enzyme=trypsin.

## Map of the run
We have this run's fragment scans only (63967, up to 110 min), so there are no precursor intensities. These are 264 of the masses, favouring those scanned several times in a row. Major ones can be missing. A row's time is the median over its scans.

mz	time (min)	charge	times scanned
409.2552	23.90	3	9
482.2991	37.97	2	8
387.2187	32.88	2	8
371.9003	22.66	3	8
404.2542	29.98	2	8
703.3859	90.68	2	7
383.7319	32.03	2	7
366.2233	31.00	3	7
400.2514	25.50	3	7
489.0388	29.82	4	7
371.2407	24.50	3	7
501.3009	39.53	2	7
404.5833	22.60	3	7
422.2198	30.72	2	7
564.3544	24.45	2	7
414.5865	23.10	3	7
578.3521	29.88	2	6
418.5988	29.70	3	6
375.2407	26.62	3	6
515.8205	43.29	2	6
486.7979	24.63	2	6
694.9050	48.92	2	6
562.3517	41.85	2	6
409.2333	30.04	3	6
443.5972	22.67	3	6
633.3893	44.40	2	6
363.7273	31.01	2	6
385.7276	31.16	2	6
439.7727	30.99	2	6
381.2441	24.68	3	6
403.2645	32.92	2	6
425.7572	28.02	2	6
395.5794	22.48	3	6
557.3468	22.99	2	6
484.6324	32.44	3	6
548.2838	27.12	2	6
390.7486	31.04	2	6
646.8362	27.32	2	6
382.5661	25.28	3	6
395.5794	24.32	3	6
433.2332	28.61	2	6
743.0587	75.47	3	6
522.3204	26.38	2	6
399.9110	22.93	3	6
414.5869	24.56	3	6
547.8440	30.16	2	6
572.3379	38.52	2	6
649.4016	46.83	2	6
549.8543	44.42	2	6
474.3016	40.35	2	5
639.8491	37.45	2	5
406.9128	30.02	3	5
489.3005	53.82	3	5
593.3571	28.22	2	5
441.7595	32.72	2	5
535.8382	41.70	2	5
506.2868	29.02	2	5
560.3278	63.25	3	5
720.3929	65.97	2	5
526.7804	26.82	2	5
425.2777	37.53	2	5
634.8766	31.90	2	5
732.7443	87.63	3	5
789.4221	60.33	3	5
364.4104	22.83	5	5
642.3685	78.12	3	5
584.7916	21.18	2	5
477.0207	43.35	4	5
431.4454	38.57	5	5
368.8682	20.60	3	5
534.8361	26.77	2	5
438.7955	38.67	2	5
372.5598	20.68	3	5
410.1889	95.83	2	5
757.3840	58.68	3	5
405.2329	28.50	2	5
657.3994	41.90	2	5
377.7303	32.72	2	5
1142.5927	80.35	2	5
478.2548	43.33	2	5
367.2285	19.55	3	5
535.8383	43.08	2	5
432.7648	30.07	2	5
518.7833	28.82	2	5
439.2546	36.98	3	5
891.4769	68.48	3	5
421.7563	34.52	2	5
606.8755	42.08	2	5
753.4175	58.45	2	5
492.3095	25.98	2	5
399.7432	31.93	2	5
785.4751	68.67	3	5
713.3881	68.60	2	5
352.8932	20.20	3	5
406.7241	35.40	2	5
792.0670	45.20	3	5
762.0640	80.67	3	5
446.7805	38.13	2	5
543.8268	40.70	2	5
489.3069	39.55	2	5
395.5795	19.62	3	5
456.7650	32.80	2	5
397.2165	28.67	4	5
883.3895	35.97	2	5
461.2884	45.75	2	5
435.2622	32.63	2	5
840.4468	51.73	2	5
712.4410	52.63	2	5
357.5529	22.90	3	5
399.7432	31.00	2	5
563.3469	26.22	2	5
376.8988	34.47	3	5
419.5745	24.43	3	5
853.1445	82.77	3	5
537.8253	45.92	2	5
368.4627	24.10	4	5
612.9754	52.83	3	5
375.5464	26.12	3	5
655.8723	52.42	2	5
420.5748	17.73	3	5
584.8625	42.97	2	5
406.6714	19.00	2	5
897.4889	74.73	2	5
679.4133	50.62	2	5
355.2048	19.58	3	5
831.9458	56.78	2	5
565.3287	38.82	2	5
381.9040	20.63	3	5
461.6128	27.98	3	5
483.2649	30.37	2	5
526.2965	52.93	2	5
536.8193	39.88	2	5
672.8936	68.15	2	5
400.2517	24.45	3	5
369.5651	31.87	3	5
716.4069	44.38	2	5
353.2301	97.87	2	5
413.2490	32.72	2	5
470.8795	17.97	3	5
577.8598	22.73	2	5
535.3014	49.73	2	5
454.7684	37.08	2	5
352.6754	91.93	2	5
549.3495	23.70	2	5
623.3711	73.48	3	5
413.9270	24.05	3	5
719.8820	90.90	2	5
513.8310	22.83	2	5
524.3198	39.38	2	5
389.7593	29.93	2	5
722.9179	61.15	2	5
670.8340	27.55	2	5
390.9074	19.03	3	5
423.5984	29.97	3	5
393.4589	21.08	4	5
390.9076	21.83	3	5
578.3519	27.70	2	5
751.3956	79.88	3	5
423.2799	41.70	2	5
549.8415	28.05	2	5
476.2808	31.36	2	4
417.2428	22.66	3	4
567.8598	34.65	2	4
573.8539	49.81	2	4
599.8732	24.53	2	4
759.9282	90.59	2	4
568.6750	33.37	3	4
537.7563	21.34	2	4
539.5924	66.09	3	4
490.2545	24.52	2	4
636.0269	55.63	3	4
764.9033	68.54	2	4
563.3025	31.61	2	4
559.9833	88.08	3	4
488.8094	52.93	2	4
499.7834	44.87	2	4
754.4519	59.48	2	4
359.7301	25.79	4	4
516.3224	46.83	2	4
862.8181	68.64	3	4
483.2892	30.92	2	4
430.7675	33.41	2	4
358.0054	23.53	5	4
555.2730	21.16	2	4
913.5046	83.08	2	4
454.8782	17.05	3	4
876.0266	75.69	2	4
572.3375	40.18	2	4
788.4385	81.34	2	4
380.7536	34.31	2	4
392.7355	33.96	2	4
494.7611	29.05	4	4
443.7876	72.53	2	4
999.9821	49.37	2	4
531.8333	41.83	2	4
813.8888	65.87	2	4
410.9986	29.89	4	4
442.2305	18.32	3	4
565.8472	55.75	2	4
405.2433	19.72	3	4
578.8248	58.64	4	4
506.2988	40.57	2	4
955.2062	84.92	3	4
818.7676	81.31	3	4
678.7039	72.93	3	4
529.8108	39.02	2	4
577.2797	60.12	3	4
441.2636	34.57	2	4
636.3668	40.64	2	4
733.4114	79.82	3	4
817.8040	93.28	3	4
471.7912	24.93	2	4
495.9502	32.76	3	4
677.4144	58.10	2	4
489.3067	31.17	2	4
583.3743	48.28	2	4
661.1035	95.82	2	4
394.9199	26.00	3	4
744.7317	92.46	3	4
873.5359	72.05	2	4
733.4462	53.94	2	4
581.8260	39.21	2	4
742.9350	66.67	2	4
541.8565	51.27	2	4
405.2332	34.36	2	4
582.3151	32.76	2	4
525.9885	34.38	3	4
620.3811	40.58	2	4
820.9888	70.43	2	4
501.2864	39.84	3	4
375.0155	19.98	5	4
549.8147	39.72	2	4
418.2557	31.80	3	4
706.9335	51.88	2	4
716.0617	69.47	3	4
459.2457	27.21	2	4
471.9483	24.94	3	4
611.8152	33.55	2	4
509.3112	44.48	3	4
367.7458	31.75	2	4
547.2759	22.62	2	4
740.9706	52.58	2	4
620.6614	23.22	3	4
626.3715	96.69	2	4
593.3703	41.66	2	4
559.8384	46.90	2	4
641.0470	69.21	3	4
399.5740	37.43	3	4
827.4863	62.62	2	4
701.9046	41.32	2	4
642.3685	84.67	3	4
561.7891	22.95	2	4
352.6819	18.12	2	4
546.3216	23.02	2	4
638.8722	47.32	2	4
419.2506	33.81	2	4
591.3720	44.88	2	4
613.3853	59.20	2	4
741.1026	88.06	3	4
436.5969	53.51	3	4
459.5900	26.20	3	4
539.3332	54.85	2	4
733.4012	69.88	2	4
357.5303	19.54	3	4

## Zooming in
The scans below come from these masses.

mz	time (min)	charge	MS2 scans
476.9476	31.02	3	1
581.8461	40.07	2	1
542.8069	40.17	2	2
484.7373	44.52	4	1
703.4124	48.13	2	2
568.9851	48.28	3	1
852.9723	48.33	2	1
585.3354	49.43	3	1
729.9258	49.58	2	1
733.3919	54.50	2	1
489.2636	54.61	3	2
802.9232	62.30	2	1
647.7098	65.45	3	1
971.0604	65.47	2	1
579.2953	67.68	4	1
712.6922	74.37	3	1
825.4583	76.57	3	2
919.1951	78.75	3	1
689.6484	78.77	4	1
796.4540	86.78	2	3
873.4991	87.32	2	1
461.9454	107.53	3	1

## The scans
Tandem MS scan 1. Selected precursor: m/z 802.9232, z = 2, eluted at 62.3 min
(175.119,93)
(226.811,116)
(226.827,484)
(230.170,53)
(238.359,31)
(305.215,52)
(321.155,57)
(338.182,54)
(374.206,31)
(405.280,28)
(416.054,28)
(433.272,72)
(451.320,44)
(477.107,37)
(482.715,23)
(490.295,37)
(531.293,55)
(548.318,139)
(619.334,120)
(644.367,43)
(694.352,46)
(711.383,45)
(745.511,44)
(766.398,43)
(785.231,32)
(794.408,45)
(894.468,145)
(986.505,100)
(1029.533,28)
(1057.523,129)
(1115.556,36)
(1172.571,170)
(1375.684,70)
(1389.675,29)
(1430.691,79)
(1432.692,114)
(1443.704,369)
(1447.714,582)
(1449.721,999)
Identified fragments:
  175.119 y1 +R
  338.182 y2 +Y
  548.318 y4 +PI
  711.383 y5 +Y
  986.505 y7 +FQ
  1115.556 y8 +E
  1172.571 y9 +G
  433.272 b1 +(+304.21)-Q
  490.295 b2 +G
  619.334 b3 +E
  766.398 b4 +F
  894.468 b5 +Q
  1057.523 b6 +Y
  321.155 y2-17
  531.293 y4-17
  694.352 y5-17
  405.280 a1
  1029.533 a6
  794.408 parent-17^2
  374.206 internal YPI
  305.215 cleaved tag
Best match: (+304.21)-QGEFQYPIYR
Estimated confidence: 99%

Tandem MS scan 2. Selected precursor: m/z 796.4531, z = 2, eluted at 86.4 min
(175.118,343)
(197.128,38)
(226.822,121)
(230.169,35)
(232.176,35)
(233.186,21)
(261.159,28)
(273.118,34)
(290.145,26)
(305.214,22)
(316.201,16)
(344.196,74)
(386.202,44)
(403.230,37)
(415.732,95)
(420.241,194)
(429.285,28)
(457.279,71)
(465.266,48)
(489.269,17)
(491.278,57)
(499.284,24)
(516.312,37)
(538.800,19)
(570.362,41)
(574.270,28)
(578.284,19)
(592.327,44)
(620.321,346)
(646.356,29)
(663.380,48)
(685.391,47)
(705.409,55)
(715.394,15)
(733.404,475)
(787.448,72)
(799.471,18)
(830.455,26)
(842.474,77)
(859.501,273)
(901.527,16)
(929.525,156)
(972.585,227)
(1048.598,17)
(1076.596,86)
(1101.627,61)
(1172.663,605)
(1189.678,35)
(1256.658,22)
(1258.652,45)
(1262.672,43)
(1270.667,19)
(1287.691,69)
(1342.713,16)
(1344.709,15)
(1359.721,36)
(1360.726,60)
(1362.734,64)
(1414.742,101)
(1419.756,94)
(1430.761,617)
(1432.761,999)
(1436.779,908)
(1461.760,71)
Identified fragments:
  175.118 y1 +R
  290.145 y2 +D
  403.230 y3 +L
  516.312 y4 +L
  663.380 y5 +F
  859.501 y7 +PV
  972.585 y8 +I
  1101.627 y9 +E
  1172.663 y10 +A
  420.241 b1 +(+304.21)-D
  491.278 b2 +A
  620.321 b3 +E
  733.404 b4 +I
  830.455 b5 +P
  929.525 b6 +V
  1076.596 b7 +F
  1189.678 b8 +L
  273.118 y2-17
  386.202 y3-17
  499.284 y4-17
  646.356 y5-17
  842.474 y7-17
  715.394 b4-18
  592.327 a3
  705.409 a4
  901.527 a6
  1048.598 a7
  787.448 parent-18^2
  197.128 internal PV
  261.159 internal FL
  344.196 internal PVF
  457.279 internal IPVF
  489.269 internal FLLD
  570.362 internal PVFLL
  685.391 internal PVFLLD
  305.214 cleaved tag
Best match: (+304.21)-DAEIPVFLLDR
Estimated confidence: 99%

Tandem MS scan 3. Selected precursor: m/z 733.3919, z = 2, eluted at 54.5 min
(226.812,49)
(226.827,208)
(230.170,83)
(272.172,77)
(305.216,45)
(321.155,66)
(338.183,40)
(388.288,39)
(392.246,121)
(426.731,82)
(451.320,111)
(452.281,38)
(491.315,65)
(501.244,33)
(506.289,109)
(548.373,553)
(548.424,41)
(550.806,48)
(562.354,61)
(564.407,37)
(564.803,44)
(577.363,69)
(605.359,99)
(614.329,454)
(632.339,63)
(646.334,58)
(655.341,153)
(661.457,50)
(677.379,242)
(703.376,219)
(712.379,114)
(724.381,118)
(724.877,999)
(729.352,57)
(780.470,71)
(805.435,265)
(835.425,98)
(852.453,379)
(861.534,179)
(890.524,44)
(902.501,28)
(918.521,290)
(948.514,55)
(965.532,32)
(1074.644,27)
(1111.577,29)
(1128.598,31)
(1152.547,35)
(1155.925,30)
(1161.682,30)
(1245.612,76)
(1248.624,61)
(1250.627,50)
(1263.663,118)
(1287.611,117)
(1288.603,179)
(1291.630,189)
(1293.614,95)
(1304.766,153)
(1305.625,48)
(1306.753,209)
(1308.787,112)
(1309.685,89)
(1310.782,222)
Identified fragments:
  338.183 y2 +YR
  501.244 y3 +Y
  614.329 y4 +L
  729.352 y5 +D
  452.281 b1 +(+304.21)-F
  852.453 b4 +RED
  426.731 b4^2
  965.532 b5 +L
  1128.598 b6 +Y
  564.803 b6^2
  646.334 b7^2 +Y
  321.155 y2-17
  835.425 b4-17
  948.514 b5-17
  1111.577 b6-17
  724.381 parent-18^2
  724.877 parent-17^2
  305.216 cleaved tag
Best match: (+304.21)-FREDLYYR
Estimated confidence: 99%
Probably co-isolated: (+304.21)-SVADQLPK(+304.21)/2 at m/z 733.45, with y1 451.320, b2 491.315, y2 548.373, b3 562.354, y3 661.457, b4 677.379, b5 805.435, b6 918.521, y7 1074.644

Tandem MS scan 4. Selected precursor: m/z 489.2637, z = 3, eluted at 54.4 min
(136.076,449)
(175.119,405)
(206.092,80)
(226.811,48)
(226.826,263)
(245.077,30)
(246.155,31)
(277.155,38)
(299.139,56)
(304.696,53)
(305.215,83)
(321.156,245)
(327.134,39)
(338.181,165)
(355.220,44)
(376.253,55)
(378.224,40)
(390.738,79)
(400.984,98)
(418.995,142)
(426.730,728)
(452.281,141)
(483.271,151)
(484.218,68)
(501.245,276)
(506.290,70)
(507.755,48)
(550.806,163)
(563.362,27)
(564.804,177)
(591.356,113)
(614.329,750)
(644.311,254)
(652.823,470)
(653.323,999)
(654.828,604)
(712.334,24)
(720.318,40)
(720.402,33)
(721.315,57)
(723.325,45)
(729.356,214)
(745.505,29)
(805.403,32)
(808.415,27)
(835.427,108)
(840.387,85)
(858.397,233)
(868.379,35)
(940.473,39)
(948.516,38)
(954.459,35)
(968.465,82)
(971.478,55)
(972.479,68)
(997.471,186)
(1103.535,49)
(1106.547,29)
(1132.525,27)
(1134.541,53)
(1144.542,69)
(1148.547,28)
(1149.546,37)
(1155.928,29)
Same neutral mass as scan 3, at another charge and at about the same time. The peaks in common include that scan's b1, b4^2, b6^2, y2, y3, y4 and y5.
Identified fragments:
  175.119 y1 +R
  338.181 y2 +Y
  501.245 y3 +Y
  614.329 y4 +L
  729.356 y5 +D
  858.397 y6 +E
  507.755 y7^2 +R
  452.281 b1 +(+304.21)-F
  304.696 b2^2 +R
  426.730 b4^2 +ED
  483.271 b5^2 +L
  564.804 b6^2 +Y
  321.156 y2-17
  484.218 y3-17
  712.334 y5-17
  840.387 y6-18
  997.471 y7-17
  591.356 b2-17
  720.402 b3-17
  835.427 b4-17
  948.516 b5-17
  245.077 internal ED
  277.155 internal LY
  299.139 internal YY-28
  327.134 internal YY
  136.076 imm Y
  305.215 cleaved tag
Best match: (+304.21)-FREDLYYR
Estimated confidence: 99%

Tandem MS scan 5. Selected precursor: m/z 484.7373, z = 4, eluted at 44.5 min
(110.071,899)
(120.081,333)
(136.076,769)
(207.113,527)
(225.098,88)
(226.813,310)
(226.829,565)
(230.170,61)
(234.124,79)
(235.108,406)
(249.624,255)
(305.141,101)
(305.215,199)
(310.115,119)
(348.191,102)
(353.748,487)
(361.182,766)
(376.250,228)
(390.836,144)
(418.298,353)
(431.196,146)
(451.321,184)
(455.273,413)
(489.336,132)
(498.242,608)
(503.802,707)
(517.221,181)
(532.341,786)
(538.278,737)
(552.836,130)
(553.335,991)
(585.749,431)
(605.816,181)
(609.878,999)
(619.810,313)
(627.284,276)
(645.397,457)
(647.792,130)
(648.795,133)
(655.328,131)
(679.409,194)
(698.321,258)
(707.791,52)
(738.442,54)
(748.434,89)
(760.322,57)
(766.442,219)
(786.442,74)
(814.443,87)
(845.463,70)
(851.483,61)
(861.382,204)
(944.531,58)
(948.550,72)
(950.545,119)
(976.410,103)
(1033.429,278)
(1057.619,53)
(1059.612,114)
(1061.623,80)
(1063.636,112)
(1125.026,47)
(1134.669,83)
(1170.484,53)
Identified fragments:
  361.182 y3 +GQ(+0.98)R
  498.242 y4 +H
  249.624 y4^2
  627.284 y5 +E
  698.321 y6 +A
  861.382 y7 +Y
  431.196 y7^2
  976.410 y8 +D
  1033.429 y9 +G
  517.221 y9^2
  1170.484 y10 +H
  585.749 y10^2
  390.836 y10^3
  418.298 b1 +(+304.21)-L
  532.341 b2 +N
  679.409 b3 +F
  766.442 b4 +S
  538.278 b7^2 +HGD
  619.810 b8^2 +Y
  655.328 b9^2 +A
  305.141 y5-18^2
  748.434 b4-18
  738.442 a4
  207.113 internal FS-28
  225.098 internal SH
  235.108 internal FS
  310.115 internal HGD
  110.071 imm H
  120.081 imm F
  136.076 imm Y
  305.215 cleaved tag
Best match: (+304.21)-LNFSHGDYAEHGQ(+0.98)R
Estimated confidence: 95%

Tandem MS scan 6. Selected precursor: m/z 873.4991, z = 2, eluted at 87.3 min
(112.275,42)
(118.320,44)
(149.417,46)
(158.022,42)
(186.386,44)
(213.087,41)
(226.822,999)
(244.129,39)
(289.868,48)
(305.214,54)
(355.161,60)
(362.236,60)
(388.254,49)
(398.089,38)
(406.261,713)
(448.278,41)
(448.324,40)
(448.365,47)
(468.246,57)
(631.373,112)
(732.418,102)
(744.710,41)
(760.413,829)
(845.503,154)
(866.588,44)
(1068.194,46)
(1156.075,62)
Identified fragments: none made
Best match: no reliable match

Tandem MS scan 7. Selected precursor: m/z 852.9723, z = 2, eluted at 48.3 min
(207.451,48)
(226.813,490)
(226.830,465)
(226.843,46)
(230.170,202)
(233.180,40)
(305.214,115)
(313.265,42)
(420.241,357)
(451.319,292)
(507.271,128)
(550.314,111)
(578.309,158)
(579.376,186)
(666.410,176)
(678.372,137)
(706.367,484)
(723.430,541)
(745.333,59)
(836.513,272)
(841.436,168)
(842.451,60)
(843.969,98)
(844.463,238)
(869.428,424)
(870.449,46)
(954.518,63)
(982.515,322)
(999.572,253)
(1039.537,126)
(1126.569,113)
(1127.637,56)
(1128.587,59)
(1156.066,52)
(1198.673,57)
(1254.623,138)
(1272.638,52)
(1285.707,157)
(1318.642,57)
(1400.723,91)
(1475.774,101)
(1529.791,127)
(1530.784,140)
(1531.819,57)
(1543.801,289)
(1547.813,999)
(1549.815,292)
Identified fragments:
  451.319 y1 +K(+304.21)
  579.376 y2 +Q
  666.410 y3 +S
  723.430 y4 +G
  836.513 y5 +L
  999.572 y6 +Y
  1127.637 y7 +Q
  1198.673 y8 +A
  1285.707 y9 +S
  420.241 b1 +(+304.21)-D
  507.271 b2 +S
  578.309 b3 +A
  706.367 b4 +Q
  869.428 b5 +Y
  982.515 b6 +L
  1039.537 b7 +G
  1126.569 b8 +S
  1254.623 b9 +Q
  550.314 a3
  678.372 a4
  841.436 a5
  954.518 a6
  843.969 parent-18^2
  844.463 parent-17^2
  305.214 cleaved tag
Best match: (+304.21)-DSAQYLGSQK(+304.21)
Estimated confidence: 99%

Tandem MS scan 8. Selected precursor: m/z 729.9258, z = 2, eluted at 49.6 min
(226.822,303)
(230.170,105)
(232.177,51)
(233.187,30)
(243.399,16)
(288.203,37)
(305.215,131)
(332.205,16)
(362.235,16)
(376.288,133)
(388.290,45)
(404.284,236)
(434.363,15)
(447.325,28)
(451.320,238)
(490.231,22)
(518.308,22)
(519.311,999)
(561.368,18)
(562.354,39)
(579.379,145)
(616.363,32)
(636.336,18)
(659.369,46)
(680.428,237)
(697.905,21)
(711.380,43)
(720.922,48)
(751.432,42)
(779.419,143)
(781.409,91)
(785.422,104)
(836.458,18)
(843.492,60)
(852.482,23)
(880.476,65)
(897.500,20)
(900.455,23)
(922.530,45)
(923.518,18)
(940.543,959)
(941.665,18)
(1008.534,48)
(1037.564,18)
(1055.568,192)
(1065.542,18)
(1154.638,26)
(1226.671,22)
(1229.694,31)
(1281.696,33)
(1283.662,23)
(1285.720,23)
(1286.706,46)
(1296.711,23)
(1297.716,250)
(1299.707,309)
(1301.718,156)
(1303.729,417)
Identified fragments:
  451.320 y1 +K(+304.21)
  579.379 y2 +Q
  680.428 y3 +T
  843.492 y4 +Y
  940.543 y5 +P
  1055.568 y6 +D
  404.284 b1 +(+304.21)-V
  519.311 b2 +D
  616.363 b3 +P
  880.476 b5 +YT
  1008.534 b6 +Q
  561.368 y2-18
  562.354 y2-17
  922.530 y5-18
  923.518 y5-17
  1037.564 y6-18
  376.288 a1
  852.482 a5
  720.922 parent-18^2
  490.231 internal PYTQ
  305.215 cleaved tag
Best match: (+304.21)-VDPYTQK(+304.21)
Estimated confidence: 99%

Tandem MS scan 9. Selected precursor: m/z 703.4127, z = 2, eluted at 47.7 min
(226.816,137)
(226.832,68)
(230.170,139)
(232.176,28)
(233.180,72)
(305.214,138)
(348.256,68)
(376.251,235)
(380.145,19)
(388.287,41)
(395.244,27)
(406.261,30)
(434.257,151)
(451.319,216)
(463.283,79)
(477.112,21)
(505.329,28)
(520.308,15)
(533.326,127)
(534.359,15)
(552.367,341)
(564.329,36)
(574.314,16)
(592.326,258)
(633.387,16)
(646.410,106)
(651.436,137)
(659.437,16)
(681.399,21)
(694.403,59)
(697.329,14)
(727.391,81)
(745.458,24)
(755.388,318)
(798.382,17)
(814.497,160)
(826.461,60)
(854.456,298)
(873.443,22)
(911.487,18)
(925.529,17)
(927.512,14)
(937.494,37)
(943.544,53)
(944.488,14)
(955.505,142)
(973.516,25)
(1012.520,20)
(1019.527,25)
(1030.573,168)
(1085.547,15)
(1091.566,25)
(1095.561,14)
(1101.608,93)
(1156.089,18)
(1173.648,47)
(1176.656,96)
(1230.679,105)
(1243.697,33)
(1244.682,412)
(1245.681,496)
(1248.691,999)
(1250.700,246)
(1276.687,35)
Identified fragments:
  451.319 y1 +K(+304.21)
  552.367 y2 +T
  651.436 y3 +V
  814.497 y4 +Y
  943.544 y5 +E
  1030.573 y6 +S
  376.251 b1 +(+304.21)-A
  463.283 b2 +S
  592.326 b3 +E
  755.388 b4 +Y
  854.456 b5 +V
  955.505 b6 +T
  534.359 y2-18
  925.529 y5-18
  574.314 b3-18
  937.494 b6-18
  348.256 a1
  564.329 a3
  727.391 a4
  826.461 a5
  927.512 a6
  694.403 parent-18^2
  380.145 internal SEY
  305.214 cleaved tag
Best match: (+304.21)-ASEYVTK(+304.21)
Estimated confidence: 99%

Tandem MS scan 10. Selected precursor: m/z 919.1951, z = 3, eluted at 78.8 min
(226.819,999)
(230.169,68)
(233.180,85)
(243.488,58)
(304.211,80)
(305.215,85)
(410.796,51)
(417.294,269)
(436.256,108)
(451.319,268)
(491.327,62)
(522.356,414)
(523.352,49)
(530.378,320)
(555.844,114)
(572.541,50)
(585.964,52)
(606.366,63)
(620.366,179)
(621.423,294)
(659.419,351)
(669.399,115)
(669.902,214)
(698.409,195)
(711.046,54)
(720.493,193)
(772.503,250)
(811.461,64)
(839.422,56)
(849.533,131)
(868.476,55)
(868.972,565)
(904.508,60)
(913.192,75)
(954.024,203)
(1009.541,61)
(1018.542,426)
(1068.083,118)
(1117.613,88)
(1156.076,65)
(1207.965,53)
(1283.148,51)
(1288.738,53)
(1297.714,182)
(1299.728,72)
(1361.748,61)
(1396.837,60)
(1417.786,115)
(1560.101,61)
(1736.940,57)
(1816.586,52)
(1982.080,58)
Identified fragments:
  451.319 y1 +K(+304.21)
  522.356 y2 +A
  621.423 y3 +V
  720.493 y4 +V
  849.533 y5 +E
  1417.786 y11
  436.256 b1 +(+304.21)-M
  491.327 b3^2 +LK(+304.21)
  555.844 b4^2 +E
  620.366 b5^2 +E
  669.902 b6^2 +V
  698.409 b7^2 +G
  811.461 b9^2 +PE
  1736.940 b10 +D
  868.972 b10^2
  954.024 b12^2 +VA
  1018.542 b13^2 +E
  1068.083 b14^2 +V
  1117.613 b15^2 +V
  1009.541 b13-18^2
  913.192 parent-18^3
  305.215 cleaved tag
Best match: (+304.21)-MLK(+304.21)EEVGPEDVAEVVAK(+304.21)
Estimated confidence: 99%

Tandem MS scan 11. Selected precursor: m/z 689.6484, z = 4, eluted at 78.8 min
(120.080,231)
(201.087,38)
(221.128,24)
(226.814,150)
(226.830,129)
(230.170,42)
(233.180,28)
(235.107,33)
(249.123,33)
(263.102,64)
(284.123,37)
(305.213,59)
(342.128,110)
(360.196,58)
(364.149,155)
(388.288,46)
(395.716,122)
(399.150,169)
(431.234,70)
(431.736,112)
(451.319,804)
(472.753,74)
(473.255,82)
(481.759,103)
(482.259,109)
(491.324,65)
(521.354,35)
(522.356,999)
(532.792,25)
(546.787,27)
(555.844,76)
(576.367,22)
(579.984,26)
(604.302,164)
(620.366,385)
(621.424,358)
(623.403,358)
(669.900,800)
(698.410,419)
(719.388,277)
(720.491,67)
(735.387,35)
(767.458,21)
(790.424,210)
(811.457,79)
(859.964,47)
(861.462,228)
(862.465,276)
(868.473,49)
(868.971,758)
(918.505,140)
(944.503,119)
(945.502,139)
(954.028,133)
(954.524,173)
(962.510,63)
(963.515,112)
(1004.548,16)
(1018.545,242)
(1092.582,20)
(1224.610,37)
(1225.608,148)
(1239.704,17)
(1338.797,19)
The same neutral mass as scan 10, at another charge and at about the same time. The peaks in common include scan 10's b9^2, b10^2, b12^2, b13^2, y1, y2, y3 and y4.
Identified fragments:
  451.319 y1 +K(+304.21)
  522.356 y2 +A
  621.424 y3 +V
  720.491 y4 +V
  491.324 b3^2 +(+304.21)-MLK(+304.21)
  555.844 b4^2 +E
  620.366 b5^2 +E
  1338.797 b6 +V
  669.900 b6^2
  698.410 b7^2 +G
  811.457 b9^2 +PE
  868.971 b10^2 +D
  918.505 b11^2 +V
  954.028 b12^2 +A
  1018.545 b13^2 +E
  859.964 b10-18^2
  945.502 b12-17^2
  201.087 internal AE
  284.123 internal GPE
  342.128 internal PED
  399.150 internal GPED
  305.213 cleaved tag
  954.524 b12^2 iso1
Best match: (+304.21)-MLK(+304.21)EEVGPEDVAEVVAK(+304.21)
Estimated confidence: 99%
Probably co-isolated: (+304.21)-EGIDAATFDFATAK(+304.21)/3 at m/z 689.04, with y3 623.403, b4 719.388, b5 790.424, b6 861.462, b7 962.510, b9 1224.610

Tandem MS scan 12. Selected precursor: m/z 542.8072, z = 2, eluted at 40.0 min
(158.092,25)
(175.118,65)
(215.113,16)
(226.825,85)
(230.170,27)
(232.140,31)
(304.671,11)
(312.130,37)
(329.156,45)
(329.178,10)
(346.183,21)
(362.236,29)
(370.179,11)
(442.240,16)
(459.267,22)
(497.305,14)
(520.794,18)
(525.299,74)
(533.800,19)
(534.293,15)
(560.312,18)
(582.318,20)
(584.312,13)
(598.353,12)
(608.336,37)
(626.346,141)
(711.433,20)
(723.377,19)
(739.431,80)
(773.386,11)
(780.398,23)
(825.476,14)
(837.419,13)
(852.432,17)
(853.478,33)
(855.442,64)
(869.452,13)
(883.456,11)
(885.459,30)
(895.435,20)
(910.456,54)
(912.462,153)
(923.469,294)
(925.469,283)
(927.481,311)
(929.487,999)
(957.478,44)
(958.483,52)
Identified fragments:
  175.118 y1 +R
  232.140 y2 +G
  346.183 y3 +N
  459.267 y4 +L
  560.312 y5 +T
  723.377 y6 +Y
  362.236 b1 +(+304.21)-G
  525.299 b2 +Y
  626.346 b3 +T
  739.431 b4 +L
  853.478 b5 +N
  158.092 y1-17
  215.113 y2-17
  329.156 y3-17
  442.240 y4-17
  608.336 b3-18
  497.305 a2
  598.353 a3
  711.433 a4
  825.476 a5
  533.800 parent-18^2
  534.293 parent-17^2
Best match: (+304.21)-GYTLNGR
Estimated confidence: 99%

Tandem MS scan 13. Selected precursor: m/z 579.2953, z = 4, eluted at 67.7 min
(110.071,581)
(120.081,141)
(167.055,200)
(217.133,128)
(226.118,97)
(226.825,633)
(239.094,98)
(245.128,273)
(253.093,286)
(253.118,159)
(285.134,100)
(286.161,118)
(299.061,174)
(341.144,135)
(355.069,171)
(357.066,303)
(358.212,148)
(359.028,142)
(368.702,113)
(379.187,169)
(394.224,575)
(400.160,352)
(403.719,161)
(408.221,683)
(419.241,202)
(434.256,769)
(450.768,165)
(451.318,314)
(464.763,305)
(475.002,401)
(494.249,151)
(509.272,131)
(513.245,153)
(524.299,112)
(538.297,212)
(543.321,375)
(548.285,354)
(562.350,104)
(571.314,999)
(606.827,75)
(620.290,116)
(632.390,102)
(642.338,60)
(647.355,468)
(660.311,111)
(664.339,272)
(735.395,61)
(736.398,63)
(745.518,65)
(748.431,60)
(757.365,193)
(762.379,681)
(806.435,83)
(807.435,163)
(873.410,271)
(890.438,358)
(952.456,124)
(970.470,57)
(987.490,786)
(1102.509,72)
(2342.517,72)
Identified fragments:
  419.241 y3 +LMR
  548.285 y4 +E
  647.355 y5 +V
  762.379 y6 +D
  890.438 y7 +Q
  987.490 y8 +P
  494.249 y8^2
  1102.509 y9 +D
  620.290 y10^2 +H
  434.256 b1 +(+304.21)-E
  571.314 b2 +H
  286.161 b2^2
  408.221 b4^2 +PF
  464.763 b5^2 +I
  538.297 b6^2 +F
  606.827 b7^2 +H
  664.339 b8^2 +D
  873.410 y7-17
  970.470 y8-17
  543.321 a2
  217.133 internal PF-28
  226.118 internal PQ
  245.128 internal PF
  253.093 internal HD
  285.134 internal FH
  341.144 internal DPQ
  358.212 internal PFI
  400.160 internal FHD
  513.245 internal IFHD
  642.338 internal PFIFH
  757.365 internal PFIFHD
  110.071 imm H
  120.081 imm F
Best match: (+304.21)-EHPFIFHDPQDVELMR
Estimated confidence: 99%

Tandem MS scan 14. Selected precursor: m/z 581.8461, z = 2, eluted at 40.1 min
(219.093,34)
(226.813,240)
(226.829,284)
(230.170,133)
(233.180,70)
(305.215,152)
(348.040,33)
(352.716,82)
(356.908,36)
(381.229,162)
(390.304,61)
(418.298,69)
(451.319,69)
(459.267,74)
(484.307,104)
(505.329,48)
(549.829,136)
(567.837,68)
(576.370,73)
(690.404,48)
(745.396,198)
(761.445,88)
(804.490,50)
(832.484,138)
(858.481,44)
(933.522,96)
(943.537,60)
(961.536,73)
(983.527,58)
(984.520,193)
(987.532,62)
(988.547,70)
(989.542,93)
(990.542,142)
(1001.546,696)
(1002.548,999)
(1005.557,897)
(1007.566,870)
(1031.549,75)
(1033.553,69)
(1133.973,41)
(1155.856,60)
Identified fragments:
  459.267 y5
  745.396 y8 +SAQ
  418.298 b1 +(+304.21)-I
  505.329 b2 +S
  576.370 b3 +A
  761.445 b5 +QG
  832.484 b6 +A
  390.304 a1
  804.490 a6
  305.215 cleaved tag
Best match: (+304.21)-ISAQGAVGR
Estimated confidence: 90%

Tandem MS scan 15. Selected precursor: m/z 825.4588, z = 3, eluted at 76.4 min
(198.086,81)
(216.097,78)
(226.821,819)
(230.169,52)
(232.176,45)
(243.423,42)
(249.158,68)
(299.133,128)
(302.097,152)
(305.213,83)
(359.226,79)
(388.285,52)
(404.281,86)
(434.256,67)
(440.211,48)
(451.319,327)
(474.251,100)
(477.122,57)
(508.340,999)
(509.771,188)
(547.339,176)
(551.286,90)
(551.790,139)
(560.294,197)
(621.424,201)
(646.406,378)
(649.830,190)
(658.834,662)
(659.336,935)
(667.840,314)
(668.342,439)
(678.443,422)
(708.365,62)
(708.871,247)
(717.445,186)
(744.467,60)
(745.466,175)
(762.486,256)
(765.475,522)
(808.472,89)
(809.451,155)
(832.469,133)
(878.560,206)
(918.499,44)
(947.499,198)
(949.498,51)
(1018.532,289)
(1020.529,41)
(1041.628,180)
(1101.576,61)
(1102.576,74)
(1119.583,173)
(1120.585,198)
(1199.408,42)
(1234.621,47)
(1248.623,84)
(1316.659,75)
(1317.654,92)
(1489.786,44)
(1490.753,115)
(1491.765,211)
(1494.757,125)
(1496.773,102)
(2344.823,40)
Identified fragments:
  451.319 y1 +K(+304.21)
  508.340 y2 +G
  621.424 y3 +I
  678.443 y4 +G
  765.475 y5 +S
  878.560 y6 +I
  1041.628 y7 +Y
  434.256 b1 +(+304.21)-E
  547.339 b2 +L
  646.406 b3 +V
  717.445 b4 +A
  832.469 b5 +D
  947.499 b6 +D
  1018.532 b7 +A
  1119.583 b8 +T
  1101.576 b8-18
  1316.659 b10-18
  1317.654 b10-17
  302.097 internal ADD
  305.213 cleaved tag
  1102.576 b8-18 iso1
  1120.585 b8 iso1
Best match: (+304.21)-ELVADDATNTVYISGIGK(+304.21)
Estimated confidence: 99%

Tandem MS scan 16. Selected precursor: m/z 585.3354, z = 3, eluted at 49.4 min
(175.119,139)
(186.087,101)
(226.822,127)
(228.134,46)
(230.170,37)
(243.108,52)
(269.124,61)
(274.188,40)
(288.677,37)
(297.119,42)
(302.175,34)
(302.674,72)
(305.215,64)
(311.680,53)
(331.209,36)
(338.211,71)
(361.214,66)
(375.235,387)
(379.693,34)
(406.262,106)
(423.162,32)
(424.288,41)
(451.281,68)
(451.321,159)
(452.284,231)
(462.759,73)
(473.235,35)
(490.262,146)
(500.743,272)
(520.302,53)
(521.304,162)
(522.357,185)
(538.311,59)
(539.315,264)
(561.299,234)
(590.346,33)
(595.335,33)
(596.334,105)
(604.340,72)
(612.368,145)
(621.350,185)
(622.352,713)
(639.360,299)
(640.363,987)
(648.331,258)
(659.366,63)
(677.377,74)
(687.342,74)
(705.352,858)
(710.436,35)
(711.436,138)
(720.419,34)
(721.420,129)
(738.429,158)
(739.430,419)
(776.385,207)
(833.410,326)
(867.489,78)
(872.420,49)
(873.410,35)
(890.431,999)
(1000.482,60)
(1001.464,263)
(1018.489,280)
Identified fragments:
  451.321 y1 +K(+304.21)
  522.357 y2 +A
  539.315 y7^2
  406.262 b1 +(+304.21)-T
  590.346 b3 +PS
  677.377 b4 +S
  659.366 b4-18
  305.215 cleaved tag
Best match: (+304.21)-TPSSVNDNLAK(+304.21)
Estimated confidence: 90%
Probably co-isolated: (+304.21)-FSTVQGGAGSADTVR/3 at m/z 586.31, with y1 175.119, y2 274.188, y3 375.235, y4 490.262, y5 561.299, b3 640.363, y6 648.331, y7 705.352, b4 739.430, y8 776.385, y9 833.410, b5 867.489, y10 890.431, y11 1018.489

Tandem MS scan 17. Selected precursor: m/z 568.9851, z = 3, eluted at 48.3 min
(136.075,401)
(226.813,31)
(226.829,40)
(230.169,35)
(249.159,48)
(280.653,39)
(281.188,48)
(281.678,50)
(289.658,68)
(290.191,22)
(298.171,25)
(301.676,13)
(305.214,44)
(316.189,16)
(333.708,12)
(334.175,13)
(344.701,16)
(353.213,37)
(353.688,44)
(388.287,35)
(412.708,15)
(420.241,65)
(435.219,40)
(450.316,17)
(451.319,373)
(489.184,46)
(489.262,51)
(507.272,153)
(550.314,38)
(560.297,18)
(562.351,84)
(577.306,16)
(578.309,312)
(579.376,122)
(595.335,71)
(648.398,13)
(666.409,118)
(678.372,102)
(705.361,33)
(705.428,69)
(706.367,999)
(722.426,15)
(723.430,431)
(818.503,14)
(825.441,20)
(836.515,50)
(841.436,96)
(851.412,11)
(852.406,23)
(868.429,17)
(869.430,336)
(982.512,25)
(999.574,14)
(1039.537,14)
The same neutral mass as scan 7, at another charge and at about the same time. Shared peaks include scan 7's b6, b7, y1, y2, y3, y4, y5 and y6.
Identified fragments:
  451.319 y1 +K(+304.21)
  579.376 y2 +Q
  290.191 y2^2
  666.409 y3 +S
  333.708 y3^2
  723.430 y4 +G
  836.515 y5 +L
  999.574 y6 +Y
  420.241 b1 +(+304.21)-D
  507.272 b2 +S
  578.309 b3 +A
  706.367 b4 +Q
  869.430 b5 +Y
  982.512 b6 +L
  1039.537 b7 +G
  562.351 y2-17
  281.678 y2-17^2
  648.398 y3-18
  353.213 y4-18^2
  818.503 y5-18
  489.262 b2-18
  560.297 b3-18
  851.412 b5-18
  852.406 b5-17
  550.314 a3
  678.372 a4
  841.436 a5
  334.175 internal YLG
  136.075 imm Y
  305.214 cleaved tag
Best match: (+304.21)-DSAQYLGSQK(+304.21)
Estimated confidence: 99%

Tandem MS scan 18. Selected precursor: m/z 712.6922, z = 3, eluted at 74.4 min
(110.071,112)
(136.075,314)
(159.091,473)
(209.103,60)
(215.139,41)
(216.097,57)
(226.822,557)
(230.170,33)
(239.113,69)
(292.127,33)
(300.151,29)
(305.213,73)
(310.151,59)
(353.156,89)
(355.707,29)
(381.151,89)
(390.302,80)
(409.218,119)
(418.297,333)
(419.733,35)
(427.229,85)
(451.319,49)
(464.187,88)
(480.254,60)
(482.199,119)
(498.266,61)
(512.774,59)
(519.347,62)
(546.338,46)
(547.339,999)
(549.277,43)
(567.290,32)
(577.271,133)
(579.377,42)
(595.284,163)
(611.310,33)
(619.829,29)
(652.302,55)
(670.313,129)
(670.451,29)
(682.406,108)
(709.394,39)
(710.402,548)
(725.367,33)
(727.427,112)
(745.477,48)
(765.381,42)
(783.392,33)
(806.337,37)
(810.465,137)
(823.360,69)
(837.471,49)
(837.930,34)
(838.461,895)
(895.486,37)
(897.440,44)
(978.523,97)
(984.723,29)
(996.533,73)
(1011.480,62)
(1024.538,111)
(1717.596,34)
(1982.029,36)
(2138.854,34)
Identified fragments:
  427.229 y4
  498.266 y5 +A
  670.313 y7 +GD
  783.392 y8 +I
  897.440 y9 +N
  1011.480 y10 +N
  418.297 b1 +(+304.21)-L
  547.339 b2 +E
  710.402 b3 +Y
  838.461 b4 +Q
  1024.538 b5 +W
  409.218 y4-18
  480.254 y5-18
  595.284 y6-18
  652.302 y7-18
  765.381 y8-18
  390.302 a1
  519.347 a2
  682.406 a3
  810.465 a4
  209.103 internal AH
  215.139 internal TI
  216.097 internal TN
  239.113 internal HT
  292.127 internal YQ
  310.151 internal AHT
  381.151 internal GDAH
  110.071 imm H
  136.075 imm Y
  159.091 imm W
  305.213 cleaved tag
Best match: (+304.21)-LEYQWTNNIGDAHTIG
Estimated confidence: 99%

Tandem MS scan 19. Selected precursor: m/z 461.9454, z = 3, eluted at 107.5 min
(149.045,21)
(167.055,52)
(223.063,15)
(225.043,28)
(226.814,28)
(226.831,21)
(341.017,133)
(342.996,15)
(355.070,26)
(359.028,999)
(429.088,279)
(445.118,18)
Identified fragments: none made
Best match: no reliable match

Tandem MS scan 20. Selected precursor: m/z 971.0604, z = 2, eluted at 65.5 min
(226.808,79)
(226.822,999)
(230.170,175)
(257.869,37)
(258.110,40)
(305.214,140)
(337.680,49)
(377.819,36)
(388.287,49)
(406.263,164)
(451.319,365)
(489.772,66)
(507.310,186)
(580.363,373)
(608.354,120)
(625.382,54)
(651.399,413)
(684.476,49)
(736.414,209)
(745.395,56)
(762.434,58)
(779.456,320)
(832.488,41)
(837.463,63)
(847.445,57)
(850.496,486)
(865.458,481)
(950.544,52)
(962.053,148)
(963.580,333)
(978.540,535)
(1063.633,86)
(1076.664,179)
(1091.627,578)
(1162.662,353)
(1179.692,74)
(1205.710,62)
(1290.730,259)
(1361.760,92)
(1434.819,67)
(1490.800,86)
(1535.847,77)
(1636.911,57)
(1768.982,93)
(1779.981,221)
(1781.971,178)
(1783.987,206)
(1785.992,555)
Identified fragments:
  451.319 y1 +K(+304.21)
  580.363 y2 +E
  651.399 y3 +A
  779.456 y4 +Q
  850.496 y5 +A
  963.580 y6 +L
  1076.664 y7 +L
  1205.710 y8 +E
  1434.819 y10 +TQ
  1535.847 y11 +T
  406.263 b1 +(+304.21)-T
  507.310 b2 +T
  608.354 b3 +T
  736.414 b4 +Q
  865.458 b5 +E
  978.540 b6 +L
  1091.627 b7 +L
  1162.662 b8 +A
  1290.730 b9 +Q
  1361.760 b10 +A
  1490.800 b11 +E
  762.434 y4-17
  832.488 y5-18
  847.445 b5-18
  837.463 a5
  950.544 a6
  1063.633 a7
  962.053 parent-18^2
  258.110 internal QE
  305.214 cleaved tag
Best match: (+304.21)-TTTQELLAQAEK(+304.21)
Estimated confidence: 99%

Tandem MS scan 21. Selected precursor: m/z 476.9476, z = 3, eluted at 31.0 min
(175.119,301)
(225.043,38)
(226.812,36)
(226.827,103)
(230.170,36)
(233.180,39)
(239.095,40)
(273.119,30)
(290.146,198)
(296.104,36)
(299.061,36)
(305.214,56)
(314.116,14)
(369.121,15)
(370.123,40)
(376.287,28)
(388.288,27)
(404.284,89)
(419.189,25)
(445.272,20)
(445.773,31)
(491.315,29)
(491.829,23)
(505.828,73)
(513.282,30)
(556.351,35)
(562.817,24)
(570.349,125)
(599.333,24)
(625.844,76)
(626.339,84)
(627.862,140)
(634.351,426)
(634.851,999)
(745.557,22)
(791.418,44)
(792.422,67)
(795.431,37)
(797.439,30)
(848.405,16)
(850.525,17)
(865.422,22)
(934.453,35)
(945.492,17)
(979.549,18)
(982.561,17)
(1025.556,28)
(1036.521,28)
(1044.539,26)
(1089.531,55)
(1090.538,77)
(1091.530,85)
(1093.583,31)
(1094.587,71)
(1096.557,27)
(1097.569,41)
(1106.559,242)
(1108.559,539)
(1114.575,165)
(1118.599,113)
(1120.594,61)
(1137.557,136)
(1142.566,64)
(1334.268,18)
Identified fragments:
  175.119 y1 +R
  290.146 y2 +D
  419.189 y3 +E
  1025.556 y6 +SSK(+304.21)
  513.282 y6^2
  404.284 b1 +(+304.21)-V
  491.315 b2 +S
  505.828 b4^2 +SK(+304.21)
  570.349 b5^2 +E
  627.862 b6^2 +D
  273.119 y2-17
  376.287 a1
  305.214 cleaved tag
Best match: (+304.21)-VSSK(+304.21)EDR
Estimated confidence: 98%

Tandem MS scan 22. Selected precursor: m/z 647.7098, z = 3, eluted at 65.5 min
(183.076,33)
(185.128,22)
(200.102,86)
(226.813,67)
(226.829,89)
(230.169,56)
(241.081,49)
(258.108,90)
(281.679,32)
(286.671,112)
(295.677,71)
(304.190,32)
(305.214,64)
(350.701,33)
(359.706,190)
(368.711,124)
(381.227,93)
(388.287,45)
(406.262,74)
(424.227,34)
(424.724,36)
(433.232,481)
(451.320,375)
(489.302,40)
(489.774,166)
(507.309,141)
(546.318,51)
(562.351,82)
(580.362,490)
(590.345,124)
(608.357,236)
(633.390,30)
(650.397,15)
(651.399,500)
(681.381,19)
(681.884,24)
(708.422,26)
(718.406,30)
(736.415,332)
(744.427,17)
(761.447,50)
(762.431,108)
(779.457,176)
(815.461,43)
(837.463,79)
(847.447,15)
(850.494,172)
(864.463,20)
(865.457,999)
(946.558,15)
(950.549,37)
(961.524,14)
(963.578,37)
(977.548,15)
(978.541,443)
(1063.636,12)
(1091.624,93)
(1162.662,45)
The same neutral mass as scan 20, in a different charge state and at about the same time. The peaks in common include scan 20's b7, b8, y1, y2, y3, y4, y5 and y6.
Identified fragments:
  451.320 y1 +K(+304.21)
  580.362 y2 +E
  651.399 y3 +A
  779.457 y4 +Q
  850.494 y5 +A
  963.578 y6 +L
  406.262 b1 +(+304.21)-T
  507.309 b2 +T
  608.357 b3 +T
  736.415 b4 +Q
  865.457 b5 +E
  978.541 b6 +L
  1091.624 b7 +L
  1162.662 b8 +A
  562.351 y2-18
  281.679 y2-18^2
  633.390 y3-18
  761.447 y4-18
  762.431 y4-17
  381.227 y4-18^2
  946.558 y6-17
  489.302 b2-18
  590.345 b3-18
  718.406 b4-18
  847.447 b5-18
  961.524 b6-17
  708.422 a4
  837.463 a5
  950.549 a6
  1063.636 a7
  185.128 internal LA
  200.102 internal AQ
  258.108 internal QE
  305.214 cleaved tag
Best match: (+304.21)-TTTQELLAQAEK(+304.21)
Estimated confidence: 99%

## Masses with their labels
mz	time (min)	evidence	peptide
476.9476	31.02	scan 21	(+304.21)-VSSK(+304.21)EDR
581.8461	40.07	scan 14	(+304.21)-ISAQGAVGR
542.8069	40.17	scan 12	(+304.21)-GYTLNGR
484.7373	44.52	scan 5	(+304.21)-LNFSHGDYAEHGQ(+0.98)R
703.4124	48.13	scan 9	(+304.21)-ASEYVTK(+304.21)
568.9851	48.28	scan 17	(+304.21)-DSAQYLGSQK(+304.21)
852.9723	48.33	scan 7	(+304.21)-DSAQYLGSQK(+304.21)
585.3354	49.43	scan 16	(+304.21)-TPSSVNDNLAK(+304.21)
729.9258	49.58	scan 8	(+304.21)-VDPYTQK(+304.21)
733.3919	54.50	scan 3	(+304.21)-FREDLYYR
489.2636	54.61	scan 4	(+304.21)-FREDLYYR
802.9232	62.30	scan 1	(+304.21)-QGEFQYPIYR
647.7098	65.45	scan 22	(+304.21)-TTTQELLAQAEK(+304.21)
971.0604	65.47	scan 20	(+304.21)-TTTQELLAQAEK(+304.21)
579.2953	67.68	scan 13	(+304.21)-EHPFIFHDPQDVELMR
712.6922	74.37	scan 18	(+304.21)-LEYQWTNNIGDAHTIG
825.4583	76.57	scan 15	(+304.21)-ELVADDATNTVYISGIGK(+304.21)
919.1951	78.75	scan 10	(+304.21)-MLK(+304.21)EEVGPEDVAEVVAK(+304.21)
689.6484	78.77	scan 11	(+304.21)-MLK(+304.21)EEVGPEDVAEVVAK(+304.21)
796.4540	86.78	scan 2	(+304.21)-DAEIPVFLLDR
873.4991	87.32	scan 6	unlabelled
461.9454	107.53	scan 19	unlabelled